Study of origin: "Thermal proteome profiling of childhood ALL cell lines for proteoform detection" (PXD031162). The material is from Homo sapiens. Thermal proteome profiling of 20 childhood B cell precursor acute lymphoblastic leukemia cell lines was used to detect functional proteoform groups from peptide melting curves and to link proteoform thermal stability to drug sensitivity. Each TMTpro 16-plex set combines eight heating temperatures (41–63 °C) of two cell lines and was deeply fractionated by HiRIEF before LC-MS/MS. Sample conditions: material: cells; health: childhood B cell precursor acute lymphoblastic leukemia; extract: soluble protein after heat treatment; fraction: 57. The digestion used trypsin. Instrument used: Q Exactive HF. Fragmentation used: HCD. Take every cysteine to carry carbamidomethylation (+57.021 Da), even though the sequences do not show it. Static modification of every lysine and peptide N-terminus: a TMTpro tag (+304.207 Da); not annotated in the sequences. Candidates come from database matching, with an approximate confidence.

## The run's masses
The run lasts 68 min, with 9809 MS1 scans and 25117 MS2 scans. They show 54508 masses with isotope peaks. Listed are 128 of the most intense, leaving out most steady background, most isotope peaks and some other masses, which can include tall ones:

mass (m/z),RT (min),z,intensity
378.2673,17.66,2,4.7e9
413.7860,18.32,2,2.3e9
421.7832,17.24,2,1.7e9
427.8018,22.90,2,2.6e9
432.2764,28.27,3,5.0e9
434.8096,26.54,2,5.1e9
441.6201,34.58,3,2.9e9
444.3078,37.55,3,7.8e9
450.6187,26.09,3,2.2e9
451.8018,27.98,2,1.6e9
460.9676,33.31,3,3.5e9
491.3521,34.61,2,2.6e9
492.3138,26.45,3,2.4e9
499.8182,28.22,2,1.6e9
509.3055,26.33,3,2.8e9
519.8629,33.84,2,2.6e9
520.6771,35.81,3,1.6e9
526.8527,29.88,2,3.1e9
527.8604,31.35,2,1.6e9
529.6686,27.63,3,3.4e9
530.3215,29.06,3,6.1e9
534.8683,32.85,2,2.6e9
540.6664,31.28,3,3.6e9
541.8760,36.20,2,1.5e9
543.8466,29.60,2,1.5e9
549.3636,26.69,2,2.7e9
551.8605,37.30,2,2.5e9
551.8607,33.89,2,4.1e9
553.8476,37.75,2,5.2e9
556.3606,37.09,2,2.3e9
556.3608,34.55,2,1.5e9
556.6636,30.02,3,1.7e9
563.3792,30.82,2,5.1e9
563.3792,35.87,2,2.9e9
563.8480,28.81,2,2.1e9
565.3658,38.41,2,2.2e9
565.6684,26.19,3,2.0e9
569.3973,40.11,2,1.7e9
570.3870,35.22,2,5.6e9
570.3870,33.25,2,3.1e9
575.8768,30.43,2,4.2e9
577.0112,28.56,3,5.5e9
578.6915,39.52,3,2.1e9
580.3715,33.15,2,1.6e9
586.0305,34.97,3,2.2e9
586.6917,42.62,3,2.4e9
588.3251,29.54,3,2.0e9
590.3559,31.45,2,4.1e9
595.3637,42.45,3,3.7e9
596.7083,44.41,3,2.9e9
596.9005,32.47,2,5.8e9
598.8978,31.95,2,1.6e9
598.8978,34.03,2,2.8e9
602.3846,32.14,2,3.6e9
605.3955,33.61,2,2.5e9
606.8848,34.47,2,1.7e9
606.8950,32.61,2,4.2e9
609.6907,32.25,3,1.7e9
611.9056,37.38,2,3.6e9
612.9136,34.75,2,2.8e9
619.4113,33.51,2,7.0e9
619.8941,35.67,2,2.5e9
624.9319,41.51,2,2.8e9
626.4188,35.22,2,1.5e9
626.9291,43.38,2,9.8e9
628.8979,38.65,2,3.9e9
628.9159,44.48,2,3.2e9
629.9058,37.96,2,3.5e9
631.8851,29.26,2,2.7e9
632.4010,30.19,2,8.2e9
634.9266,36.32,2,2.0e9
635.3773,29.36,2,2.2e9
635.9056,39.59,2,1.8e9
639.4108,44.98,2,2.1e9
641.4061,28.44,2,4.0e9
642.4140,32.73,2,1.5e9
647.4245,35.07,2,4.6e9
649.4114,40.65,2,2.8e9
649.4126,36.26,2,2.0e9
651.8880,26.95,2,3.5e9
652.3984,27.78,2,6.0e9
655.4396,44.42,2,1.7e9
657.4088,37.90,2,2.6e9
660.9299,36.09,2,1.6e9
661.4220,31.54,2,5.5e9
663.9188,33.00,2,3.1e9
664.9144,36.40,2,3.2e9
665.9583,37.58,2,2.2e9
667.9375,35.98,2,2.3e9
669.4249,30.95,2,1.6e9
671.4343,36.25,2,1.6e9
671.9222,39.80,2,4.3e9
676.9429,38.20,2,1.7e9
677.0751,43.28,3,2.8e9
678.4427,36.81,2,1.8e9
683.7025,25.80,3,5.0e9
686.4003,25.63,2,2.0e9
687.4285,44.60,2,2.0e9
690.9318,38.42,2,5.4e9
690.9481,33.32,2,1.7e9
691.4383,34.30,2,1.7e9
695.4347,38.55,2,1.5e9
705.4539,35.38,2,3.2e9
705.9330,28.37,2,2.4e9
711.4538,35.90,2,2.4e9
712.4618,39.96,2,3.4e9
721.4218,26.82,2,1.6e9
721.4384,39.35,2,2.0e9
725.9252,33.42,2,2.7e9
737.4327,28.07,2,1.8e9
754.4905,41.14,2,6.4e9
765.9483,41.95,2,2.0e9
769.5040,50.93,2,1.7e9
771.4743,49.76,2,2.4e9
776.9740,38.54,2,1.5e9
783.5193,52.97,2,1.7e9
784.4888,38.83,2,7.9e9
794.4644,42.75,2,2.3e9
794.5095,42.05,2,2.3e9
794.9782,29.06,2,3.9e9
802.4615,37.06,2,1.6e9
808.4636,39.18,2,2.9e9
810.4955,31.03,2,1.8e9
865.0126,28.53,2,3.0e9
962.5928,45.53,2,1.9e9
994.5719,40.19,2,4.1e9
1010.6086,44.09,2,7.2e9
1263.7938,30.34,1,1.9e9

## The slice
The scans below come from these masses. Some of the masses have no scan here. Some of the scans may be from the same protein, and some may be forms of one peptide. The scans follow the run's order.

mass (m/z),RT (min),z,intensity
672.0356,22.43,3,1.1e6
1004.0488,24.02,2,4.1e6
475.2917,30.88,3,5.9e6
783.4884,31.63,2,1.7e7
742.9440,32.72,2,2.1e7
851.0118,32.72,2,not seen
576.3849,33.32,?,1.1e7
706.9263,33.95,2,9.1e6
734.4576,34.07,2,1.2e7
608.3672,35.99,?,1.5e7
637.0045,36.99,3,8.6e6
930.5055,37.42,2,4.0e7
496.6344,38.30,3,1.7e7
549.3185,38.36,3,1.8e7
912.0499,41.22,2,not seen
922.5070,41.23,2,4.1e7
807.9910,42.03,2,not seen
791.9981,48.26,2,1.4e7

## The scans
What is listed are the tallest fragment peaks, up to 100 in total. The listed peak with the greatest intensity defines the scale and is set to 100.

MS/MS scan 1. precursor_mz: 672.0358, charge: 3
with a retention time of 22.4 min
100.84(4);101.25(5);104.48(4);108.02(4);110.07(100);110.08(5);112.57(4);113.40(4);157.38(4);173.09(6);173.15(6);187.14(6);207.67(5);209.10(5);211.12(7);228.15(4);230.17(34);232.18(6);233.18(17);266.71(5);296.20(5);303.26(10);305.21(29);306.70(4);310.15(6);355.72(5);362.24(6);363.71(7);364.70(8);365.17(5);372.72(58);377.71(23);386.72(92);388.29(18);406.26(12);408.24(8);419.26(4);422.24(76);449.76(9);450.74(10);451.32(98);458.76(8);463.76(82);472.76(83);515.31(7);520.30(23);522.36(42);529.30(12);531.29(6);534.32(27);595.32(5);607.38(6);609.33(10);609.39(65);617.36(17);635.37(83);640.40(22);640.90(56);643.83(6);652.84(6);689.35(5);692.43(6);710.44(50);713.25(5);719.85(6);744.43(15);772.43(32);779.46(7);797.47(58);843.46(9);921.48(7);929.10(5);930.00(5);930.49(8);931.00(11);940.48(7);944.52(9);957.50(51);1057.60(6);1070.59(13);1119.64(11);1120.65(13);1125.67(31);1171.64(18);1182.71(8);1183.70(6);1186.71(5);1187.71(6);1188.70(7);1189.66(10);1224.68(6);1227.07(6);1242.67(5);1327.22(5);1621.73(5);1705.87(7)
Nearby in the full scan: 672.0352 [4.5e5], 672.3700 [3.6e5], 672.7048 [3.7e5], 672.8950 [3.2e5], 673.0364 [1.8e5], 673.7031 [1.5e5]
Likeliest peptide: TQTHATLCSTSAK
Certainty: very high
Peak assignments: [(110.07, "Imm-H"), (173.09, "int(AT)"), (209.10, "int(HA)"), (305.21, "whole tag"), (310.15, "int(THA)"), (355.72, "y4(2+)"), (377.71, "b4-18(2+)"), (386.72, "b4(2+)"), (406.26, "b1"), (422.24, "b5(2+)"), (451.32, "y1"), (463.76, "b6-18(2+)"), (472.76, "b6(2+)"), (520.30, "b7-18(2+)"), (522.36, "y2"), (529.30, "b7(2+)"), (534.32, "b2"), (607.38, "a3"), (609.39, "y3"), (617.36, "b3-18"), (635.37, "b3"), (643.83, "b9-18(2+)"), (652.84, "b9(2+)"), (692.43, "y4-18"), (710.44, "y4"), (744.43, "a4"), (772.43, "b4"), (779.46, "y5-18"), (797.47, "y5"), (843.46, "b5"), (940.48, "y6-17"), (944.52, "b6"), (957.50, "y6"), (1057.60, "b7"), (1070.59, "y7"), (1171.64, "y8"), (1242.67, "y9")]

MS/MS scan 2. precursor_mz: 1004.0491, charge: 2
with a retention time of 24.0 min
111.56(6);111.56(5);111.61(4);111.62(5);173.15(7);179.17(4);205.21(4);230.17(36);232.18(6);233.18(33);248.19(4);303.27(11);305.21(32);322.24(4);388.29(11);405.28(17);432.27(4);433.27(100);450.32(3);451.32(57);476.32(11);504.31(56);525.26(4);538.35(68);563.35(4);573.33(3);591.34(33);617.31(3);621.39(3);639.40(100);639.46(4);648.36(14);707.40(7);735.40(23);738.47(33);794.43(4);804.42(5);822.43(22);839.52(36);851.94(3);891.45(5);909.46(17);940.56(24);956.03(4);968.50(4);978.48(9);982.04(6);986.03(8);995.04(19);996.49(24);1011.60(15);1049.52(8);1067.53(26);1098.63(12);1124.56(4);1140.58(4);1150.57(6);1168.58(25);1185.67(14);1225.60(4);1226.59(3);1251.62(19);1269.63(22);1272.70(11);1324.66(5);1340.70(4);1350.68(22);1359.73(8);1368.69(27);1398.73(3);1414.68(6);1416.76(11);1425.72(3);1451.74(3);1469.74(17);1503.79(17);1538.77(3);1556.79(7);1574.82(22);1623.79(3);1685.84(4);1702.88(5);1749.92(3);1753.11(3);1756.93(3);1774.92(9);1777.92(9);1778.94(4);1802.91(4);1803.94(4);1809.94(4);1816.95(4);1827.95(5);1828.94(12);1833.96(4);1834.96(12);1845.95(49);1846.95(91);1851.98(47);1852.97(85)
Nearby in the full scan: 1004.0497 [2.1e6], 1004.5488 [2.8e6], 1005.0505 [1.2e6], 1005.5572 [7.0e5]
Likeliest peptide: QASGSSSSATTVTSK
Certainty: very high
Peak assignments: [(305.21, "whole tag"), (405.28, "a1"), (433.27, "b1"), (451.32, "y1"), (476.32, "a2"), (504.31, "b2"), (538.35, "y2"), (563.35, "a3"), (573.33, "b3-18"), (591.34, "b3"), (621.39, "y3-18"), (639.40, "y3"), (648.36, "b4"), (707.40, "a5"), (735.40, "b5"), (738.47, "y4"), (794.43, "a6"), (804.42, "b6-18"), (822.43, "b6"), (839.52, "y5"), (891.45, "b7-18"), (909.46, "b7"), (940.56, "y6"), (968.50, "a8"), (978.48, "b8-18"), (995.04, "parent-18(2+)"), (996.49, "b8"), (1011.60, "y7"), (1049.52, "b9-18"), (1067.53, "b9"), (1098.63, "y8"), (1140.58, "a10"), (1150.57, "b10-18"), (1168.58, "b10"), (1185.67, "y9"), (1251.62, "b11-18"), (1269.63, "b11"), (1272.70, "y10"), (1340.70, "a12"), (1350.68, "b12-18"), (1359.73, "y11"), (1368.69, "b12"), (1398.73, "y12-18"), (1416.76, "y12"), (1451.74, "b13-18"), (1469.74, "b13"), (1503.79, "y13"), (1538.77, "b14-18"), (1556.79, "b14"), (1574.82, "y14")]

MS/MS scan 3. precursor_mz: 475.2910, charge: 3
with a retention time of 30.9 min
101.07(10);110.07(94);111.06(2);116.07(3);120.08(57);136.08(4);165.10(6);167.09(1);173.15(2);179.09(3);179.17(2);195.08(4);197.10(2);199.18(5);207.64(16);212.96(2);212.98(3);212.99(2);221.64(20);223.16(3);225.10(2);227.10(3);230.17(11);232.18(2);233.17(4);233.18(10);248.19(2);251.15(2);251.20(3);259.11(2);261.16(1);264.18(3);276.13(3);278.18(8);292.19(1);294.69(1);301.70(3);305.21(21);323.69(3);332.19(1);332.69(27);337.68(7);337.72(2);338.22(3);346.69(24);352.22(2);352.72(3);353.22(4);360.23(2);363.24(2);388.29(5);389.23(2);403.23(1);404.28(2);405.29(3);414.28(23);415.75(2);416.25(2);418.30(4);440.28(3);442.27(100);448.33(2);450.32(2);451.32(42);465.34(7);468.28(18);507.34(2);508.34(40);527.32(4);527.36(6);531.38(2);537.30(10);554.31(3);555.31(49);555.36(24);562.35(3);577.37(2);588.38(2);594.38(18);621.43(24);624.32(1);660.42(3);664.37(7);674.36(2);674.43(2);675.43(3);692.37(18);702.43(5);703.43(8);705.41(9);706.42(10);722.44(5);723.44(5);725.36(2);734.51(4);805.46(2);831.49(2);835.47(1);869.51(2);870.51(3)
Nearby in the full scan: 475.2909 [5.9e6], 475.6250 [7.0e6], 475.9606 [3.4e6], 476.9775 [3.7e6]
Likeliest peptide: unidentified

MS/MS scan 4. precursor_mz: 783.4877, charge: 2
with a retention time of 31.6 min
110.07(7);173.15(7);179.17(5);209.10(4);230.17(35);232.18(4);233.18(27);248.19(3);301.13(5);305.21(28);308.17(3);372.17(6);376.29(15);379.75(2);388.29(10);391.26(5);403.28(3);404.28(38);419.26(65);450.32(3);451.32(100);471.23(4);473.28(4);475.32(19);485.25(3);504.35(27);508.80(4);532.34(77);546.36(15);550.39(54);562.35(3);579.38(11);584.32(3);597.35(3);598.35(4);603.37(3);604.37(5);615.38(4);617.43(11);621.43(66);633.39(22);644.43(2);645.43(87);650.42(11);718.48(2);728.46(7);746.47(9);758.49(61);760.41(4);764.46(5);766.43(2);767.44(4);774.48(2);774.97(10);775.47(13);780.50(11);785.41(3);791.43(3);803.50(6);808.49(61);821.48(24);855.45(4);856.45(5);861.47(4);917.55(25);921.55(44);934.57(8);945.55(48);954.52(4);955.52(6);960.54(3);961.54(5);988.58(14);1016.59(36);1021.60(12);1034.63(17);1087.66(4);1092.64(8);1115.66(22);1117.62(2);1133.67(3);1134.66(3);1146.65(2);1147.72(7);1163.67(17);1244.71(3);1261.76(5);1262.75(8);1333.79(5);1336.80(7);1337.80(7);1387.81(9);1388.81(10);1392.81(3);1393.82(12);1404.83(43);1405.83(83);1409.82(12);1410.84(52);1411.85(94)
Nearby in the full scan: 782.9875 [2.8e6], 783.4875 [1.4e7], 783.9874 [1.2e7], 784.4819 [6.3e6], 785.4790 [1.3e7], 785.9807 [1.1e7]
Likeliest peptide: NIIYHAVK
Certainty: moderate
Close rivals: NILYHAVK [very low]
Peak assignments for the leading candidate: [(110.07, "Imm-H"), (209.10, "int(HA)"), (301.13, "int(YH)"), (305.21, "whole tag"), (308.17, "int(HAV)"), (372.17, "int(YHA)"), (379.75, "y4(2+)"), (391.26, "a1"), (419.26, "b1"), (451.32, "y1"), (471.23, "int(YHAV)"), (473.28, "b5(2+)"), (485.25, "int(IYHA)"), (504.35, "a2"), (508.80, "b6(2+)"), (532.34, "b2"), (550.39, "y2"), (617.43, "a3"), (621.43, "y3"), (645.43, "b3"), (758.49, "y4"), (774.48, "parent-18(2+)"), (774.97, "parent-17(2+)"), (775.47, "parent-17(2+) isotope"), (780.50, "a4"), (808.49, "b4"), (917.55, "a5"), (921.55, "y5"), (945.55, "b5"), (1016.59, "b6"), (1034.63, "y6"), (1087.66, "a7"), (1115.66, "b7"), (1147.72, "y7")]
Probable co-eluting peptide: VAASIGNAQK, 2+, precursor 783.98. Ions: b2 475.32, b3 546.36, y2 579.38, b4 633.39, y3 650.42, b5 746.47, y4 764.46, b6 803.50, y5 821.48, y6 934.57, b8 988.58, y7 1021.60, y8 1092.64, y9 1163.67

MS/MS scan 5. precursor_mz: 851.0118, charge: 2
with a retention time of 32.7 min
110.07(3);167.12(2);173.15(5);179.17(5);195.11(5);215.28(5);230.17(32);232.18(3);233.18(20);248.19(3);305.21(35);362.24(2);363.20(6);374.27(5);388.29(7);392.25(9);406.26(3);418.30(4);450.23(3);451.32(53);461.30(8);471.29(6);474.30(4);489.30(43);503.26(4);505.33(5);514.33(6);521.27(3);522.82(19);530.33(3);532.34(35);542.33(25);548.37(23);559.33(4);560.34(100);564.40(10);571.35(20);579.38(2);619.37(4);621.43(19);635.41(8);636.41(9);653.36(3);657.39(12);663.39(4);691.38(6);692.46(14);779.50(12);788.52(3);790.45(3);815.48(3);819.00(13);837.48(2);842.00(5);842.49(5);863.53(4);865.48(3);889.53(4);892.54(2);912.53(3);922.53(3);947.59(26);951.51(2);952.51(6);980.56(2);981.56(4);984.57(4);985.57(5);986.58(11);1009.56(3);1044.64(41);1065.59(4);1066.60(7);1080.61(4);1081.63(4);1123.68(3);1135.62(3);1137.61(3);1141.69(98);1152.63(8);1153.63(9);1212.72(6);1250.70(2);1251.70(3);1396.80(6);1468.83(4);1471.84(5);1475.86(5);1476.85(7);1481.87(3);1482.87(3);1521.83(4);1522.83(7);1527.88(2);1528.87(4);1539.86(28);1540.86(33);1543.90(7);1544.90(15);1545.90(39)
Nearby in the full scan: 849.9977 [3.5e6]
Likeliest peptide: PSAPPPASAGLK
Certainty: very high
Peak assignments: [(167.12, "int(PP-28)"), (195.11, "int(PP)"), (305.21, "whole tag"), (363.20, "int(APPP)"), (374.27, "a1"), (450.23, "int(PPPAS)"), (451.32, "y1"), (461.30, "a2"), (471.29, "b2-18"), (474.30, "y7(2+)"), (489.30, "b2"), (521.27, "int(PPPASA)"), (522.82, "y8(2+)"), (532.34, "a3"), (542.33, "b3-18"), (560.34, "b3"), (564.40, "y2"), (571.35, "y9(2+)"), (621.43, "y3"), (657.39, "b4"), (692.46, "y4"), (779.50, "y5"), (922.53, "b7"), (947.59, "y7"), (1009.56, "b8"), (1044.64, "y8"), (1080.61, "b9"), (1123.68, "y9-18"), (1137.61, "b10"), (1141.69, "y9"), (1212.72, "y10"), (1250.70, "b11"), (1251.70, "b11 isotope")]

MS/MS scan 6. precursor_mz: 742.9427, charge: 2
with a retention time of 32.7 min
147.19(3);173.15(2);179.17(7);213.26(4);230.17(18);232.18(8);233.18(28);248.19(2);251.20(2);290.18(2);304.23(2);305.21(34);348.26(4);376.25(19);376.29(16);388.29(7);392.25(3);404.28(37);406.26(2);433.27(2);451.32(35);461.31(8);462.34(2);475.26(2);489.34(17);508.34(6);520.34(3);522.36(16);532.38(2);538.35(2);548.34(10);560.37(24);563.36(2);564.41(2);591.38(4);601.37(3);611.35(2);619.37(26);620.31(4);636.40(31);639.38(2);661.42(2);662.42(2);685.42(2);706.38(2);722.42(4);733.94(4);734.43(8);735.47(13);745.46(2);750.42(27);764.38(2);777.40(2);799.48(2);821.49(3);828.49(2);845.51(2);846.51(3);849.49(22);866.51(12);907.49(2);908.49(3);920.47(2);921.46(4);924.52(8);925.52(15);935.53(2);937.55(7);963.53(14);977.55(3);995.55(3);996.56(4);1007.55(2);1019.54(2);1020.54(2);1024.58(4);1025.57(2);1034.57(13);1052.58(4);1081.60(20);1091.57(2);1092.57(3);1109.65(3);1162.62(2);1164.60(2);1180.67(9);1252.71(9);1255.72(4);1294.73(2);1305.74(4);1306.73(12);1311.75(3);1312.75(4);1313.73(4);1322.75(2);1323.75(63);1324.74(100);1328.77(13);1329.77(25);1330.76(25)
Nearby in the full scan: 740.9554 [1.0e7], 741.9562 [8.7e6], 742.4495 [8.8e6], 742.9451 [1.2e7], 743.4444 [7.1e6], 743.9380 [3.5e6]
Likeliest peptide: VGSAMVNAK
Certainty: very high
Peak assignments: [(305.21, "whole tag"), (376.29, "a1"), (404.28, "b1"), (451.32, "y1"), (461.31, "b2"), (520.34, "a3"), (522.36, "y2"), (548.34, "b3"), (591.38, "a4"), (601.37, "b4-18"), (619.37, "b4"), (636.40, "y3"), (722.42, "a5"), (733.94, "parent-18(2+)"), (734.43, "parent-17(2+)"), (735.47, "y4"), (750.42, "b5"), (821.49, "a6"), (849.49, "b6"), (866.51, "y5"), (935.53, "a7"), (937.55, "y6"), (963.53, "b7"), (1007.55, "y7-17"), (1024.58, "y7"), (1034.57, "b8"), (1081.60, "y8")]

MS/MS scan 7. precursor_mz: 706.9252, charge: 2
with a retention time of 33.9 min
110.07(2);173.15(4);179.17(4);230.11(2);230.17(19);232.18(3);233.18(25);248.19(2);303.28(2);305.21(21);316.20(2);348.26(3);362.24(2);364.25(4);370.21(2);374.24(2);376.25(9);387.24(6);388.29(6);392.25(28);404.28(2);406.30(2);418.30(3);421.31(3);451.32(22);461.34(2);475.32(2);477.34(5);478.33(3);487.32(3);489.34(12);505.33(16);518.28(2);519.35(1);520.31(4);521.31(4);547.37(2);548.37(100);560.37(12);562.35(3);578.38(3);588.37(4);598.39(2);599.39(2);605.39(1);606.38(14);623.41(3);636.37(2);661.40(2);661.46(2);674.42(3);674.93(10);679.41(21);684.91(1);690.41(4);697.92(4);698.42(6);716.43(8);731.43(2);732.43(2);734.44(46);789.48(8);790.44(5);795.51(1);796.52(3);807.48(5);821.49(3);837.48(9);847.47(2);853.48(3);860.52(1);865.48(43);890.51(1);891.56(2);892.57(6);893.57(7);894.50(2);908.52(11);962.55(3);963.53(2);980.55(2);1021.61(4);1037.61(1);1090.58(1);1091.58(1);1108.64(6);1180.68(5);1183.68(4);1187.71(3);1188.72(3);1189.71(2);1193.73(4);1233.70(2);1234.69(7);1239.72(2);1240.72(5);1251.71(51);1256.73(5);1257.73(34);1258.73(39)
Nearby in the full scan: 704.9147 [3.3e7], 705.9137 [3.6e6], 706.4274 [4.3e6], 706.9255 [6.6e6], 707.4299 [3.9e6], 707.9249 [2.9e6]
Likeliest peptide: SISCLPK
Certainty: moderate
Peak assignments: [(305.21, "whole tag"), (364.25, "a1"), (392.25, "b1"), (451.32, "y1"), (477.34, "a2"), (487.32, "b2-18"), (505.33, "b2"), (548.37, "y2"), (661.46, "y3"), (697.92, "parent-18(2+)"), (698.42, "parent-17(2+)"), (821.49, "y4"), (837.48, "a5"), (847.47, "b5-18"), (865.48, "b5"), (890.51, "y5-18"), (908.52, "y5"), (1021.61, "y6")]

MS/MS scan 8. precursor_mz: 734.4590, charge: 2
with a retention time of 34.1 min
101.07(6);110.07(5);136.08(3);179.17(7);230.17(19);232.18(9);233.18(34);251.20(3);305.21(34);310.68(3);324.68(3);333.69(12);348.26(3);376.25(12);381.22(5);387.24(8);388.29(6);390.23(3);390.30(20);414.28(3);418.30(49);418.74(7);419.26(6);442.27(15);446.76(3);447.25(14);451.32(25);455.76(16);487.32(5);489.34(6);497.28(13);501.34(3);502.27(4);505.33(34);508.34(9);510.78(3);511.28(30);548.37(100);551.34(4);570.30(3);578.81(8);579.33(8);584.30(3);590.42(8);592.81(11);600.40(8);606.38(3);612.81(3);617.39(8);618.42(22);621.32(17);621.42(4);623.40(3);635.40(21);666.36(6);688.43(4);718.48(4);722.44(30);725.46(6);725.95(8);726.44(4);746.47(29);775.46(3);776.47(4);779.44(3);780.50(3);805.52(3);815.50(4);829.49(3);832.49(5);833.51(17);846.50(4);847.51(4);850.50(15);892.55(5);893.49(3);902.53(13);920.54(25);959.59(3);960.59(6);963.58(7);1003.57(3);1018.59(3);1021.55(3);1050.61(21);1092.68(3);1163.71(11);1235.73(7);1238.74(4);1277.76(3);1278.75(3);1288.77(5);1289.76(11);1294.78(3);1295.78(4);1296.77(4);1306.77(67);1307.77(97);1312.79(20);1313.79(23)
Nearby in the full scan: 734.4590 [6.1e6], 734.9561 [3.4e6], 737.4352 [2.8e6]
Likeliest peptide: LSIQSSPK
Certainty: very high
Peak assignments: [(101.07, "Imm-Q"), (305.21, "whole tag"), (390.30, "a1"), (418.30, "b1"), (451.32, "y1"), (487.32, "b2-18"), (505.33, "b2"), (548.37, "y2"), (590.42, "a3"), (600.40, "b3-18"), (617.39, "y3-18"), (618.42, "b3"), (635.40, "y3"), (718.48, "a4"), (722.44, "y4"), (746.47, "b4"), (815.50, "b5-18"), (832.49, "y5-18"), (833.51, "b5"), (850.50, "y5"), (902.53, "b6-18"), (920.54, "b6"), (963.58, "y6"), (1050.61, "y7")]

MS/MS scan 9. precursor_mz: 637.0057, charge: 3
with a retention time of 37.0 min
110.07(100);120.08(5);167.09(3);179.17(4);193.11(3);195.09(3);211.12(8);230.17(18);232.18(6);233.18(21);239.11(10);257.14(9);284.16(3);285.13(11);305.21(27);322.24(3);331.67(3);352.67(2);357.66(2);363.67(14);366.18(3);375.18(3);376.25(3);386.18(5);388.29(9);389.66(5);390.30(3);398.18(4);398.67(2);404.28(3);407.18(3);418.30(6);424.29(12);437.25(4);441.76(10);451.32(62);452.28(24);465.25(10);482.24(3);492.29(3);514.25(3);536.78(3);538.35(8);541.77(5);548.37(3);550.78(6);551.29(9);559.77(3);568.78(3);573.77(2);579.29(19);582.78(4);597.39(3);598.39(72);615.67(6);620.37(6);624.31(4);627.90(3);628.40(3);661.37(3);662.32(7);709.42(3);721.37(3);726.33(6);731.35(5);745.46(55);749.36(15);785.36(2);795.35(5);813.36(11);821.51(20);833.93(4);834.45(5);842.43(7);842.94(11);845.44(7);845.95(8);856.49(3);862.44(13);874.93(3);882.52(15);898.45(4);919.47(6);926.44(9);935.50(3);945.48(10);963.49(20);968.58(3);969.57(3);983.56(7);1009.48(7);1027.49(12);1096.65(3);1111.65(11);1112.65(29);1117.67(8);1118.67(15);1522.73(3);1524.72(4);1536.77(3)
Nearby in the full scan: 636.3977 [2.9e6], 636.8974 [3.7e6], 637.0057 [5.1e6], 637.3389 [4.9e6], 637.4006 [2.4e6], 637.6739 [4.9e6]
Likeliest peptide: CNM[+15.9949]SLTHFFK
Certainty: very high
Peak assignments: [(110.07, "Imm-H"), (120.08, "Imm-F"), (211.12, "int(TH-28)"), (239.11, "int(TH)"), (257.14, "int(HF-28)"), (285.13, "int(HF)"), (305.21, "whole tag"), (386.18, "int(THF)"), (437.25, "a1"), (441.76, "y4(2+)"), (451.32, "y1"), (465.25, "b1"), (492.29, "y5(2+)"), (551.29, "a2"), (573.77, "b7-18(2+)"), (579.29, "b2"), (582.78, "b7(2+)"), (598.39, "y2"), (615.67, "parent-64(3+)"), (662.32, "b3-64"), (726.33, "b3"), (745.46, "y3"), (749.36, "b4-64"), (785.36, "a4"), (795.35, "b4-18"), (813.36, "b4"), (862.44, "b5-64"), (882.52, "y4"), (898.45, "a5"), (926.44, "b5"), (963.49, "b6-64"), (983.56, "y5"), (1009.48, "b6-18"), (1027.49, "b6"), (1096.65, "y6")]

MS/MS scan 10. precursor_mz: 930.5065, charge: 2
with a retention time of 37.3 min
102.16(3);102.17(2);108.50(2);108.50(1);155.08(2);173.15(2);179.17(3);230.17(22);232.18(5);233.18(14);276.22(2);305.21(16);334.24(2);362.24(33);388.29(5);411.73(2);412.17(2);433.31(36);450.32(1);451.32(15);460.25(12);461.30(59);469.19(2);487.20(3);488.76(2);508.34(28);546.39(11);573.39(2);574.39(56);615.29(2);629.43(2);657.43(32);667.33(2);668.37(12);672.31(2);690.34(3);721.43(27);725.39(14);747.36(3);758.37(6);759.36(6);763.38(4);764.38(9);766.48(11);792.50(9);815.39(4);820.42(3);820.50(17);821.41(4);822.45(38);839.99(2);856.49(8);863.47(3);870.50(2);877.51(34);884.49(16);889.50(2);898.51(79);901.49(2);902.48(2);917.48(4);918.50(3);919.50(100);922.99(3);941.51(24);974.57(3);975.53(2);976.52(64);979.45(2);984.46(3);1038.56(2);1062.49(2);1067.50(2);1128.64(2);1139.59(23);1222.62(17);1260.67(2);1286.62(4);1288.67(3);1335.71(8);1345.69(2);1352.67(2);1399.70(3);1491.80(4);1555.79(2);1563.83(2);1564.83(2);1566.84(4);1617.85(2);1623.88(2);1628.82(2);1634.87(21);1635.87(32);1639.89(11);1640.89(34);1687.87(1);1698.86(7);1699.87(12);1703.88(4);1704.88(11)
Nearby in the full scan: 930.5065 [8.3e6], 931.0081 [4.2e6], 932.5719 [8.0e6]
Likeliest peptide: GVLM[+15.9949]YGPPGCGK
Certainty: very high
Peak assignments: [(155.08, "int(GP)"), (305.21, "whole tag"), (334.24, "a1"), (362.24, "b1"), (412.17, "int(PPGC)"), (433.31, "a2"), (451.32, "y1"), (460.25, "y6(2+)"), (461.30, "b2"), (469.19, "int(PPGCG)"), (488.76, "y7(2+)"), (508.34, "y2"), (546.39, "a3"), (574.39, "b3"), (657.43, "b4-64"), (668.37, "y3"), (721.43, "b4"), (725.39, "y4"), (820.50, "b5-64"), (822.45, "y5"), (856.49, "a5"), (877.51, "b6-64"), (884.49, "b5"), (898.51, "parent-64(2+)"), (902.48, "y6-17"), (919.50, "y6"), (941.51, "b6"), (974.57, "b7-64"), (976.52, "y7"), (1038.56, "b7"), (1128.64, "b9-64"), (1139.59, "y8"), (1222.62, "y9-64"), (1286.62, "y9"), (1288.67, "b10-64"), (1335.71, "y10-64"), (1345.69, "b11-64"), (1352.67, "b10"), (1399.70, "y10")]

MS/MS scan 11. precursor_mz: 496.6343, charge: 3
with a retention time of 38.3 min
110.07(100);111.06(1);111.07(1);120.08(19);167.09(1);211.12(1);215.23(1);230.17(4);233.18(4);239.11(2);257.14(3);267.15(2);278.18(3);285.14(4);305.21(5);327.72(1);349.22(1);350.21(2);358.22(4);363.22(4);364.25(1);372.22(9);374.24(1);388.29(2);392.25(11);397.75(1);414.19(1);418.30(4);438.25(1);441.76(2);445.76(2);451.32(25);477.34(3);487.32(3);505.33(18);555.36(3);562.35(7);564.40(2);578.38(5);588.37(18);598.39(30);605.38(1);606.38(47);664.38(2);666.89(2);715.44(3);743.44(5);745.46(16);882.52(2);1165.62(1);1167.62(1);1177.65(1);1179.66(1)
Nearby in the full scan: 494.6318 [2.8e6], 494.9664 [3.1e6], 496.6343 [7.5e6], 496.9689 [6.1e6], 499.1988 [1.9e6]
Compared with scan 9, this peptide measures about 421.11 Da lighter. Shared peaks include that scan's y1, y2, y3, y4 and y4(2+). Shifted by that mass, divided by the ion's charge: that scan's b4 to 392.25 (b1 here), b5 to 505.33 (b2 here), b6 to 606.38 (b3 here), b7(2+) to 372.22 (b4(2+) here).
Likeliest peptide: SLTHFFK
Certainty: very high
Peak assignments: [(110.07, "Imm-H"), (120.08, "Imm-F"), (211.12, "int(TH-28)"), (239.11, "int(TH)"), (257.14, "int(HF-28)"), (285.14, "int(HF)"), (305.21, "whole tag"), (363.22, "b4-18(2+)"), (364.25, "a1"), (372.22, "b4(2+)"), (392.25, "b1"), (441.76, "y4(2+)"), (445.76, "b5(2+)"), (451.32, "y1"), (477.34, "a2"), (487.32, "b2-18"), (505.33, "b2"), (578.38, "a3"), (588.37, "b3-18"), (598.39, "y2"), (606.38, "b3"), (715.44, "a4"), (743.44, "b4"), (745.46, "y3"), (882.52, "y4")]

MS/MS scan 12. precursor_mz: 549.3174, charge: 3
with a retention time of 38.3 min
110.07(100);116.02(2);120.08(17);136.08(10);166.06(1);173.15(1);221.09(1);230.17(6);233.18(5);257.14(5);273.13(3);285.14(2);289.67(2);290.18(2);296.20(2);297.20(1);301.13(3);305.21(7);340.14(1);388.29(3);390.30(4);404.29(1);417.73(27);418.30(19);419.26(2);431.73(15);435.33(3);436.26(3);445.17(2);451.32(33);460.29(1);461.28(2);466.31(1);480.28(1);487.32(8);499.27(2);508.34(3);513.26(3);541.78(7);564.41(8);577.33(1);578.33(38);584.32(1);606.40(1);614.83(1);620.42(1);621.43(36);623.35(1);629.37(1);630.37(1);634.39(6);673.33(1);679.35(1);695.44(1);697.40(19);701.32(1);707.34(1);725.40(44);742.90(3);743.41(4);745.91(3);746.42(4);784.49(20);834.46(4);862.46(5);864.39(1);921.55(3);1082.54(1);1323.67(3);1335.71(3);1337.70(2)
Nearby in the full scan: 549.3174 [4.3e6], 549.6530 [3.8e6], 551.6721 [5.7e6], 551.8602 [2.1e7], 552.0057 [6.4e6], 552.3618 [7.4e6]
Likeliest peptide: LCFHYGIK
Certainty: very high
Peak assignments: [(110.07, "Imm-H"), (120.08, "Imm-F"), (136.08, "Imm-Y"), (221.09, "int(YG)"), (257.14, "int(FH-28)"), (273.13, "int(HY-28)"), (285.14, "int(FH)"), (301.13, "int(HY)"), (305.21, "whole tag"), (390.30, "a1"), (418.30, "b1"), (431.73, "b4(2+)"), (445.17, "int(CFH)"), (451.32, "y1"), (461.28, "y5(2+)"), (513.26, "b5(2+)"), (541.78, "b6(2+)"), (564.41, "y2"), (578.33, "b2"), (614.83, "y7(2+)"), (621.43, "y3"), (697.40, "a3"), (725.40, "b3"), (784.49, "y4"), (834.46, "a4"), (862.46, "b4"), (921.55, "y5"), (1082.54, "b6")]

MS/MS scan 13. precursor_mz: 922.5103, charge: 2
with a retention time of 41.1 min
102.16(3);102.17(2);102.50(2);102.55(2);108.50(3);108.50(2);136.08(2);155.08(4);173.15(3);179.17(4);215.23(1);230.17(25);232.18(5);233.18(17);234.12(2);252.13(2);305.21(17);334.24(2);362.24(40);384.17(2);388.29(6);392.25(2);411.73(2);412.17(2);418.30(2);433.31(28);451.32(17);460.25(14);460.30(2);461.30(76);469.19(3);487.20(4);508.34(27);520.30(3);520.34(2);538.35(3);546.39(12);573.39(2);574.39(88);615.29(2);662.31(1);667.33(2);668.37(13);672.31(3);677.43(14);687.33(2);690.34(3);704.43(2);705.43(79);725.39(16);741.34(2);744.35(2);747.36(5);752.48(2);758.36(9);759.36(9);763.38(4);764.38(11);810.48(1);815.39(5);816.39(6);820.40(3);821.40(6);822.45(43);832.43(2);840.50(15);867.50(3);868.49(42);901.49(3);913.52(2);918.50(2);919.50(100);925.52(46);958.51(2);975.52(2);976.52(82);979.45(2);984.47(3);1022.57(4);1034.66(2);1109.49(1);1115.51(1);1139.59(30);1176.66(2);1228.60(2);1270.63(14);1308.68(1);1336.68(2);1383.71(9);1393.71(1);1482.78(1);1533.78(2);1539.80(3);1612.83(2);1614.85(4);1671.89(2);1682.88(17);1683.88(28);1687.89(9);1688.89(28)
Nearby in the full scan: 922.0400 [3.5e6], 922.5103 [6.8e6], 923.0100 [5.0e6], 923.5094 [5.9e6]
Against scan 10, this peptide measures about 15.99 Da lighter. Recurring here: that scan's y2, y3, y4, y5, y6, y6(2+), y7 and y8. Shifted by that mass: scan 10's b4 to 705.43, b5 to 868.49, b6 to 925.52, b7 to 1022.57, b10 to 1336.68.
Likeliest peptide: GVLMYGPPGCGK
Certainty: very high
Peak assignments: [(136.08, "Imm-Y"), (155.08, "int(GP)"), (252.13, "int(GPP)"), (305.21, "whole tag"), (334.24, "a1"), (362.24, "b1"), (412.17, "int(PPGC)"), (433.31, "a2"), (451.32, "y1"), (460.25, "y6(2+)"), (461.30, "b2"), (469.19, "int(PPGCG)"), (508.34, "y2"), (546.39, "a3"), (574.39, "b3"), (668.37, "y3"), (677.43, "a4"), (705.43, "b4"), (725.39, "y4"), (822.45, "y5"), (840.50, "a5"), (868.49, "b5"), (919.50, "y6"), (925.52, "b6"), (976.52, "y7"), (1022.57, "b7"), (1139.59, "y8"), (1270.63, "y9"), (1308.68, "a10"), (1336.68, "b10"), (1383.71, "y10"), (1482.78, "y11")]

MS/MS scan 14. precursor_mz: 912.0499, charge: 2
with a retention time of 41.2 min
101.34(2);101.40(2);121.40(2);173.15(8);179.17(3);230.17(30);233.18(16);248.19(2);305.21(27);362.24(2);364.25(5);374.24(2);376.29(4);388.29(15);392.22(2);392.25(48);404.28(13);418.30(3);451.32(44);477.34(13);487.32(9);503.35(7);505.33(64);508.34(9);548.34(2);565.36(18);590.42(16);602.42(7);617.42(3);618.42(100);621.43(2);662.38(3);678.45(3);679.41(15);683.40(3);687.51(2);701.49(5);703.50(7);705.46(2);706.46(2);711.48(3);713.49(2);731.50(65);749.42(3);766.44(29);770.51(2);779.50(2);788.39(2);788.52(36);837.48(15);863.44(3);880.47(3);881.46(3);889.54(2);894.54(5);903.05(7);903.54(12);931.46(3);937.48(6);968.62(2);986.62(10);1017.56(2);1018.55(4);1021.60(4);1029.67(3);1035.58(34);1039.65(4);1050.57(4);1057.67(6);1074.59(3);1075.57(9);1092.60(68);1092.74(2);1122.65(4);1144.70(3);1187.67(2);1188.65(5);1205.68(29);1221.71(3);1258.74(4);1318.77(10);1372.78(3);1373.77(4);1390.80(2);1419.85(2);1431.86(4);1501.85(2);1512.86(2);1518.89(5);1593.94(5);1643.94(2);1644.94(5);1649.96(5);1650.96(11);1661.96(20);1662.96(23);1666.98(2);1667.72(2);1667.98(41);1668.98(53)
Likeliest peptide: SLLLGPTASNNK
Certainty: very high
Peak assignments: [(305.21, "whole tag"), (364.25, "a1"), (392.25, "b1"), (451.32, "y1"), (477.34, "a2"), (487.32, "b2-18"), (505.33, "b2"), (548.34, "y2-17"), (565.36, "y2"), (590.42, "a3"), (618.42, "b3"), (662.38, "y3-17"), (679.41, "y3"), (703.50, "a4"), (713.49, "b4-18"), (731.50, "b4"), (749.42, "y4-17"), (766.44, "y4"), (770.51, "b5-18"), (788.52, "b5"), (837.48, "y5"), (903.05, "parent-18(2+)"), (903.54, "parent-17(2+)"), (968.62, "b7-18"), (986.62, "b7"), (1017.56, "y7-18"), (1018.55, "y7-17"), (1029.67, "a8"), (1035.58, "y7"), (1039.65, "b8-18"), (1057.67, "b8"), (1074.59, "y8-18"), (1075.57, "y8-17"), (1092.60, "y8"), (1144.70, "b9"), (1187.67, "y9-18"), (1188.65, "y9-17"), (1205.68, "y9"), (1258.74, "b10"), (1318.77, "y10"), (1372.78, "b11"), (1431.86, "y11")]

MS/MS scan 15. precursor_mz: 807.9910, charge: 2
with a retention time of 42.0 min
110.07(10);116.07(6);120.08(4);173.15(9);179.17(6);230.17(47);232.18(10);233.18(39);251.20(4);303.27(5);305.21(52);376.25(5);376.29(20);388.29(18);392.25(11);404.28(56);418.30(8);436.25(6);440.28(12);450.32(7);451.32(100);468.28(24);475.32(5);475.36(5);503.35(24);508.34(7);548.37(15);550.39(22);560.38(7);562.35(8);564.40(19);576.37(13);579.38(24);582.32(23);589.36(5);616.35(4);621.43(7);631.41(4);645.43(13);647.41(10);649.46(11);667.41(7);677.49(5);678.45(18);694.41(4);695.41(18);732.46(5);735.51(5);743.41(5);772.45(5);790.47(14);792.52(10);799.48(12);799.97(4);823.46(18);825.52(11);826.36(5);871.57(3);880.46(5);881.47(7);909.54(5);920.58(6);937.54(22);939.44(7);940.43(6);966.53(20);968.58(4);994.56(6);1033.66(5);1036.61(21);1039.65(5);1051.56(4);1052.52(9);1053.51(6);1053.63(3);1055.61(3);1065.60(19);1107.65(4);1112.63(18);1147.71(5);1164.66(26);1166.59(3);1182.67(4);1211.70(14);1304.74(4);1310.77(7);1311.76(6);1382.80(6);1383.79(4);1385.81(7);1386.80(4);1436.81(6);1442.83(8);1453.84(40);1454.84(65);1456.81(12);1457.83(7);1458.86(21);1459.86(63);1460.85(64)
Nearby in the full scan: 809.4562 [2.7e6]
Likeliest peptide: VVGSE[+14.0157]FVQK
Certainty: high
Peak assignments: [(120.08, "Imm-F"), (305.21, "whole tag"), (376.29, "a1"), (404.28, "b1"), (451.32, "y1"), (475.36, "a2"), (503.35, "b2"), (560.38, "b3"), (562.35, "y2-17"), (579.38, "y2"), (647.41, "b4"), (678.45, "y3"), (772.45, "b5-18"), (790.47, "b5"), (799.48, "parent-17(2+)"), (825.52, "y4"), (909.54, "a6"), (937.54, "b6"), (968.58, "y5"), (1036.61, "b7"), (1055.61, "y6"), (1112.63, "y7"), (1164.66, "b8"), (1211.70, "y8")]

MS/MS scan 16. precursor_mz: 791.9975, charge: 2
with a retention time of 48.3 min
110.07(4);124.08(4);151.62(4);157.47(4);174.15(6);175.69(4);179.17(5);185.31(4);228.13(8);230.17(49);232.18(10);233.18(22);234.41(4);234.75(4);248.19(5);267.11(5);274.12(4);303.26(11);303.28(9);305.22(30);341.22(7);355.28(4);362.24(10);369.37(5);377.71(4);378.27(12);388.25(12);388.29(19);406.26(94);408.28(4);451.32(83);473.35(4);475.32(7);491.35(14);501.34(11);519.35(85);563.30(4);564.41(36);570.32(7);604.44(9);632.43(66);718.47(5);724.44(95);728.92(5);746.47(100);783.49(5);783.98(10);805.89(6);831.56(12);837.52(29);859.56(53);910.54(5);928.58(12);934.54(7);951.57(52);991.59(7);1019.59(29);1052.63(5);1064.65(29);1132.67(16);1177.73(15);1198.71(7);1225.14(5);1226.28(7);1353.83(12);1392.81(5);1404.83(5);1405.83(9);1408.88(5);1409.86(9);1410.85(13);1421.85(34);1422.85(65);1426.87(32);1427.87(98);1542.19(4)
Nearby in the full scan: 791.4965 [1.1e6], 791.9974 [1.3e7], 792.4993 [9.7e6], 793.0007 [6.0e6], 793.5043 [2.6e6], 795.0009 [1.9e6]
Likeliest peptide: TLLNLCLK
Certainty: low
Close rivals: TLLLNCLK [very low]
Peak assignments for the leading candidate: [(228.13, "int(LN)"), (274.12, "int(LC)"), (305.22, "whole tag"), (341.22, "int(LLN)"), (378.27, "a1"), (406.26, "b1"), (451.32, "y1"), (491.35, "a2"), (501.34, "b2-18"), (519.35, "b2"), (564.41, "y2"), (604.44, "a3"), (632.43, "b3"), (718.47, "a4"), (724.44, "y3"), (746.47, "b4"), (783.49, "parent-17(2+)"), (831.56, "a5"), (837.52, "y4"), (859.56, "b5"), (934.54, "y5-17"), (951.57, "y5"), (991.59, "a6"), (1019.59, "b6"), (1064.65, "y6"), (1132.67, "b7"), (1177.73, "y7")]

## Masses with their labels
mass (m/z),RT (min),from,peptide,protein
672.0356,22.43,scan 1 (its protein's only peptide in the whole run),TQTHATLCSTSAK,DPYD (rests on one peptide)
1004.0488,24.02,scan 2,QASGSSSSATTVTSK,KDM3B
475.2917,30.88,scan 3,unassigned,-
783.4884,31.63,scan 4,NIIYHAVK (I or L uncertain),KDM3B (or a close relative)
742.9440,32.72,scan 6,VGSAMVNAK,F13A1
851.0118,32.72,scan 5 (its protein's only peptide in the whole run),PSAPPPASAGLK,NBDY (rests on one peptide)
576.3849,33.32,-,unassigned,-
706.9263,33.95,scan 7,SISCLPK (uncertain),-
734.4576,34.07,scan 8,LSIQSSPK,F13A1
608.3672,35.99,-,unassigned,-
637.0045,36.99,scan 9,CNM[+15.9949]SLTHFFK,PDE12
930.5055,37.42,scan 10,GVLM[+15.9949]YGPPGCGK,PSMC4
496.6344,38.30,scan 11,SLTHFFK,PDE12
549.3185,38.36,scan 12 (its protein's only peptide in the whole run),LCFHYGIK,UBA7 (rests on one peptide)
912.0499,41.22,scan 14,SLLLGPTASNNK,KDM3B
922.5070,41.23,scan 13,GVLMYGPPGCGK,PSMC4
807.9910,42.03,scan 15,VVGSE[+14.0157]FVQK,PSMC4
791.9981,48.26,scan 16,TLLNLCLK (uncertain),-

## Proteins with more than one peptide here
- Scans 2, 4 and 14: 3 peptides of Lysine-specific demethylase 3B (KDM3B, Q7LBC6). These scans cover residues 655-669, 1276-1287 and 1738-1745 of its 1761 residues. 1 of the peptides could also come from a close relative.
- Scans 6 and 8: 2 peptides of Coagulation factor XIII A chain (F13A1, P00488). These scans cover residues 145-152 and 262-270 of its 732 residues.
- Scans 9 and 11: 2 peptides of 2',5'-phosphodiesterase 12 (PDE12, Q6L8Q7). These scans cover residues 530-539 of its 609 residues.
- Scans 10, 13 and 15: 2 peptides of 26S proteasome regulatory subunit 6B (PSMC4, P43686). These scans cover residues 201-212 and 230-238 of its 418 residues.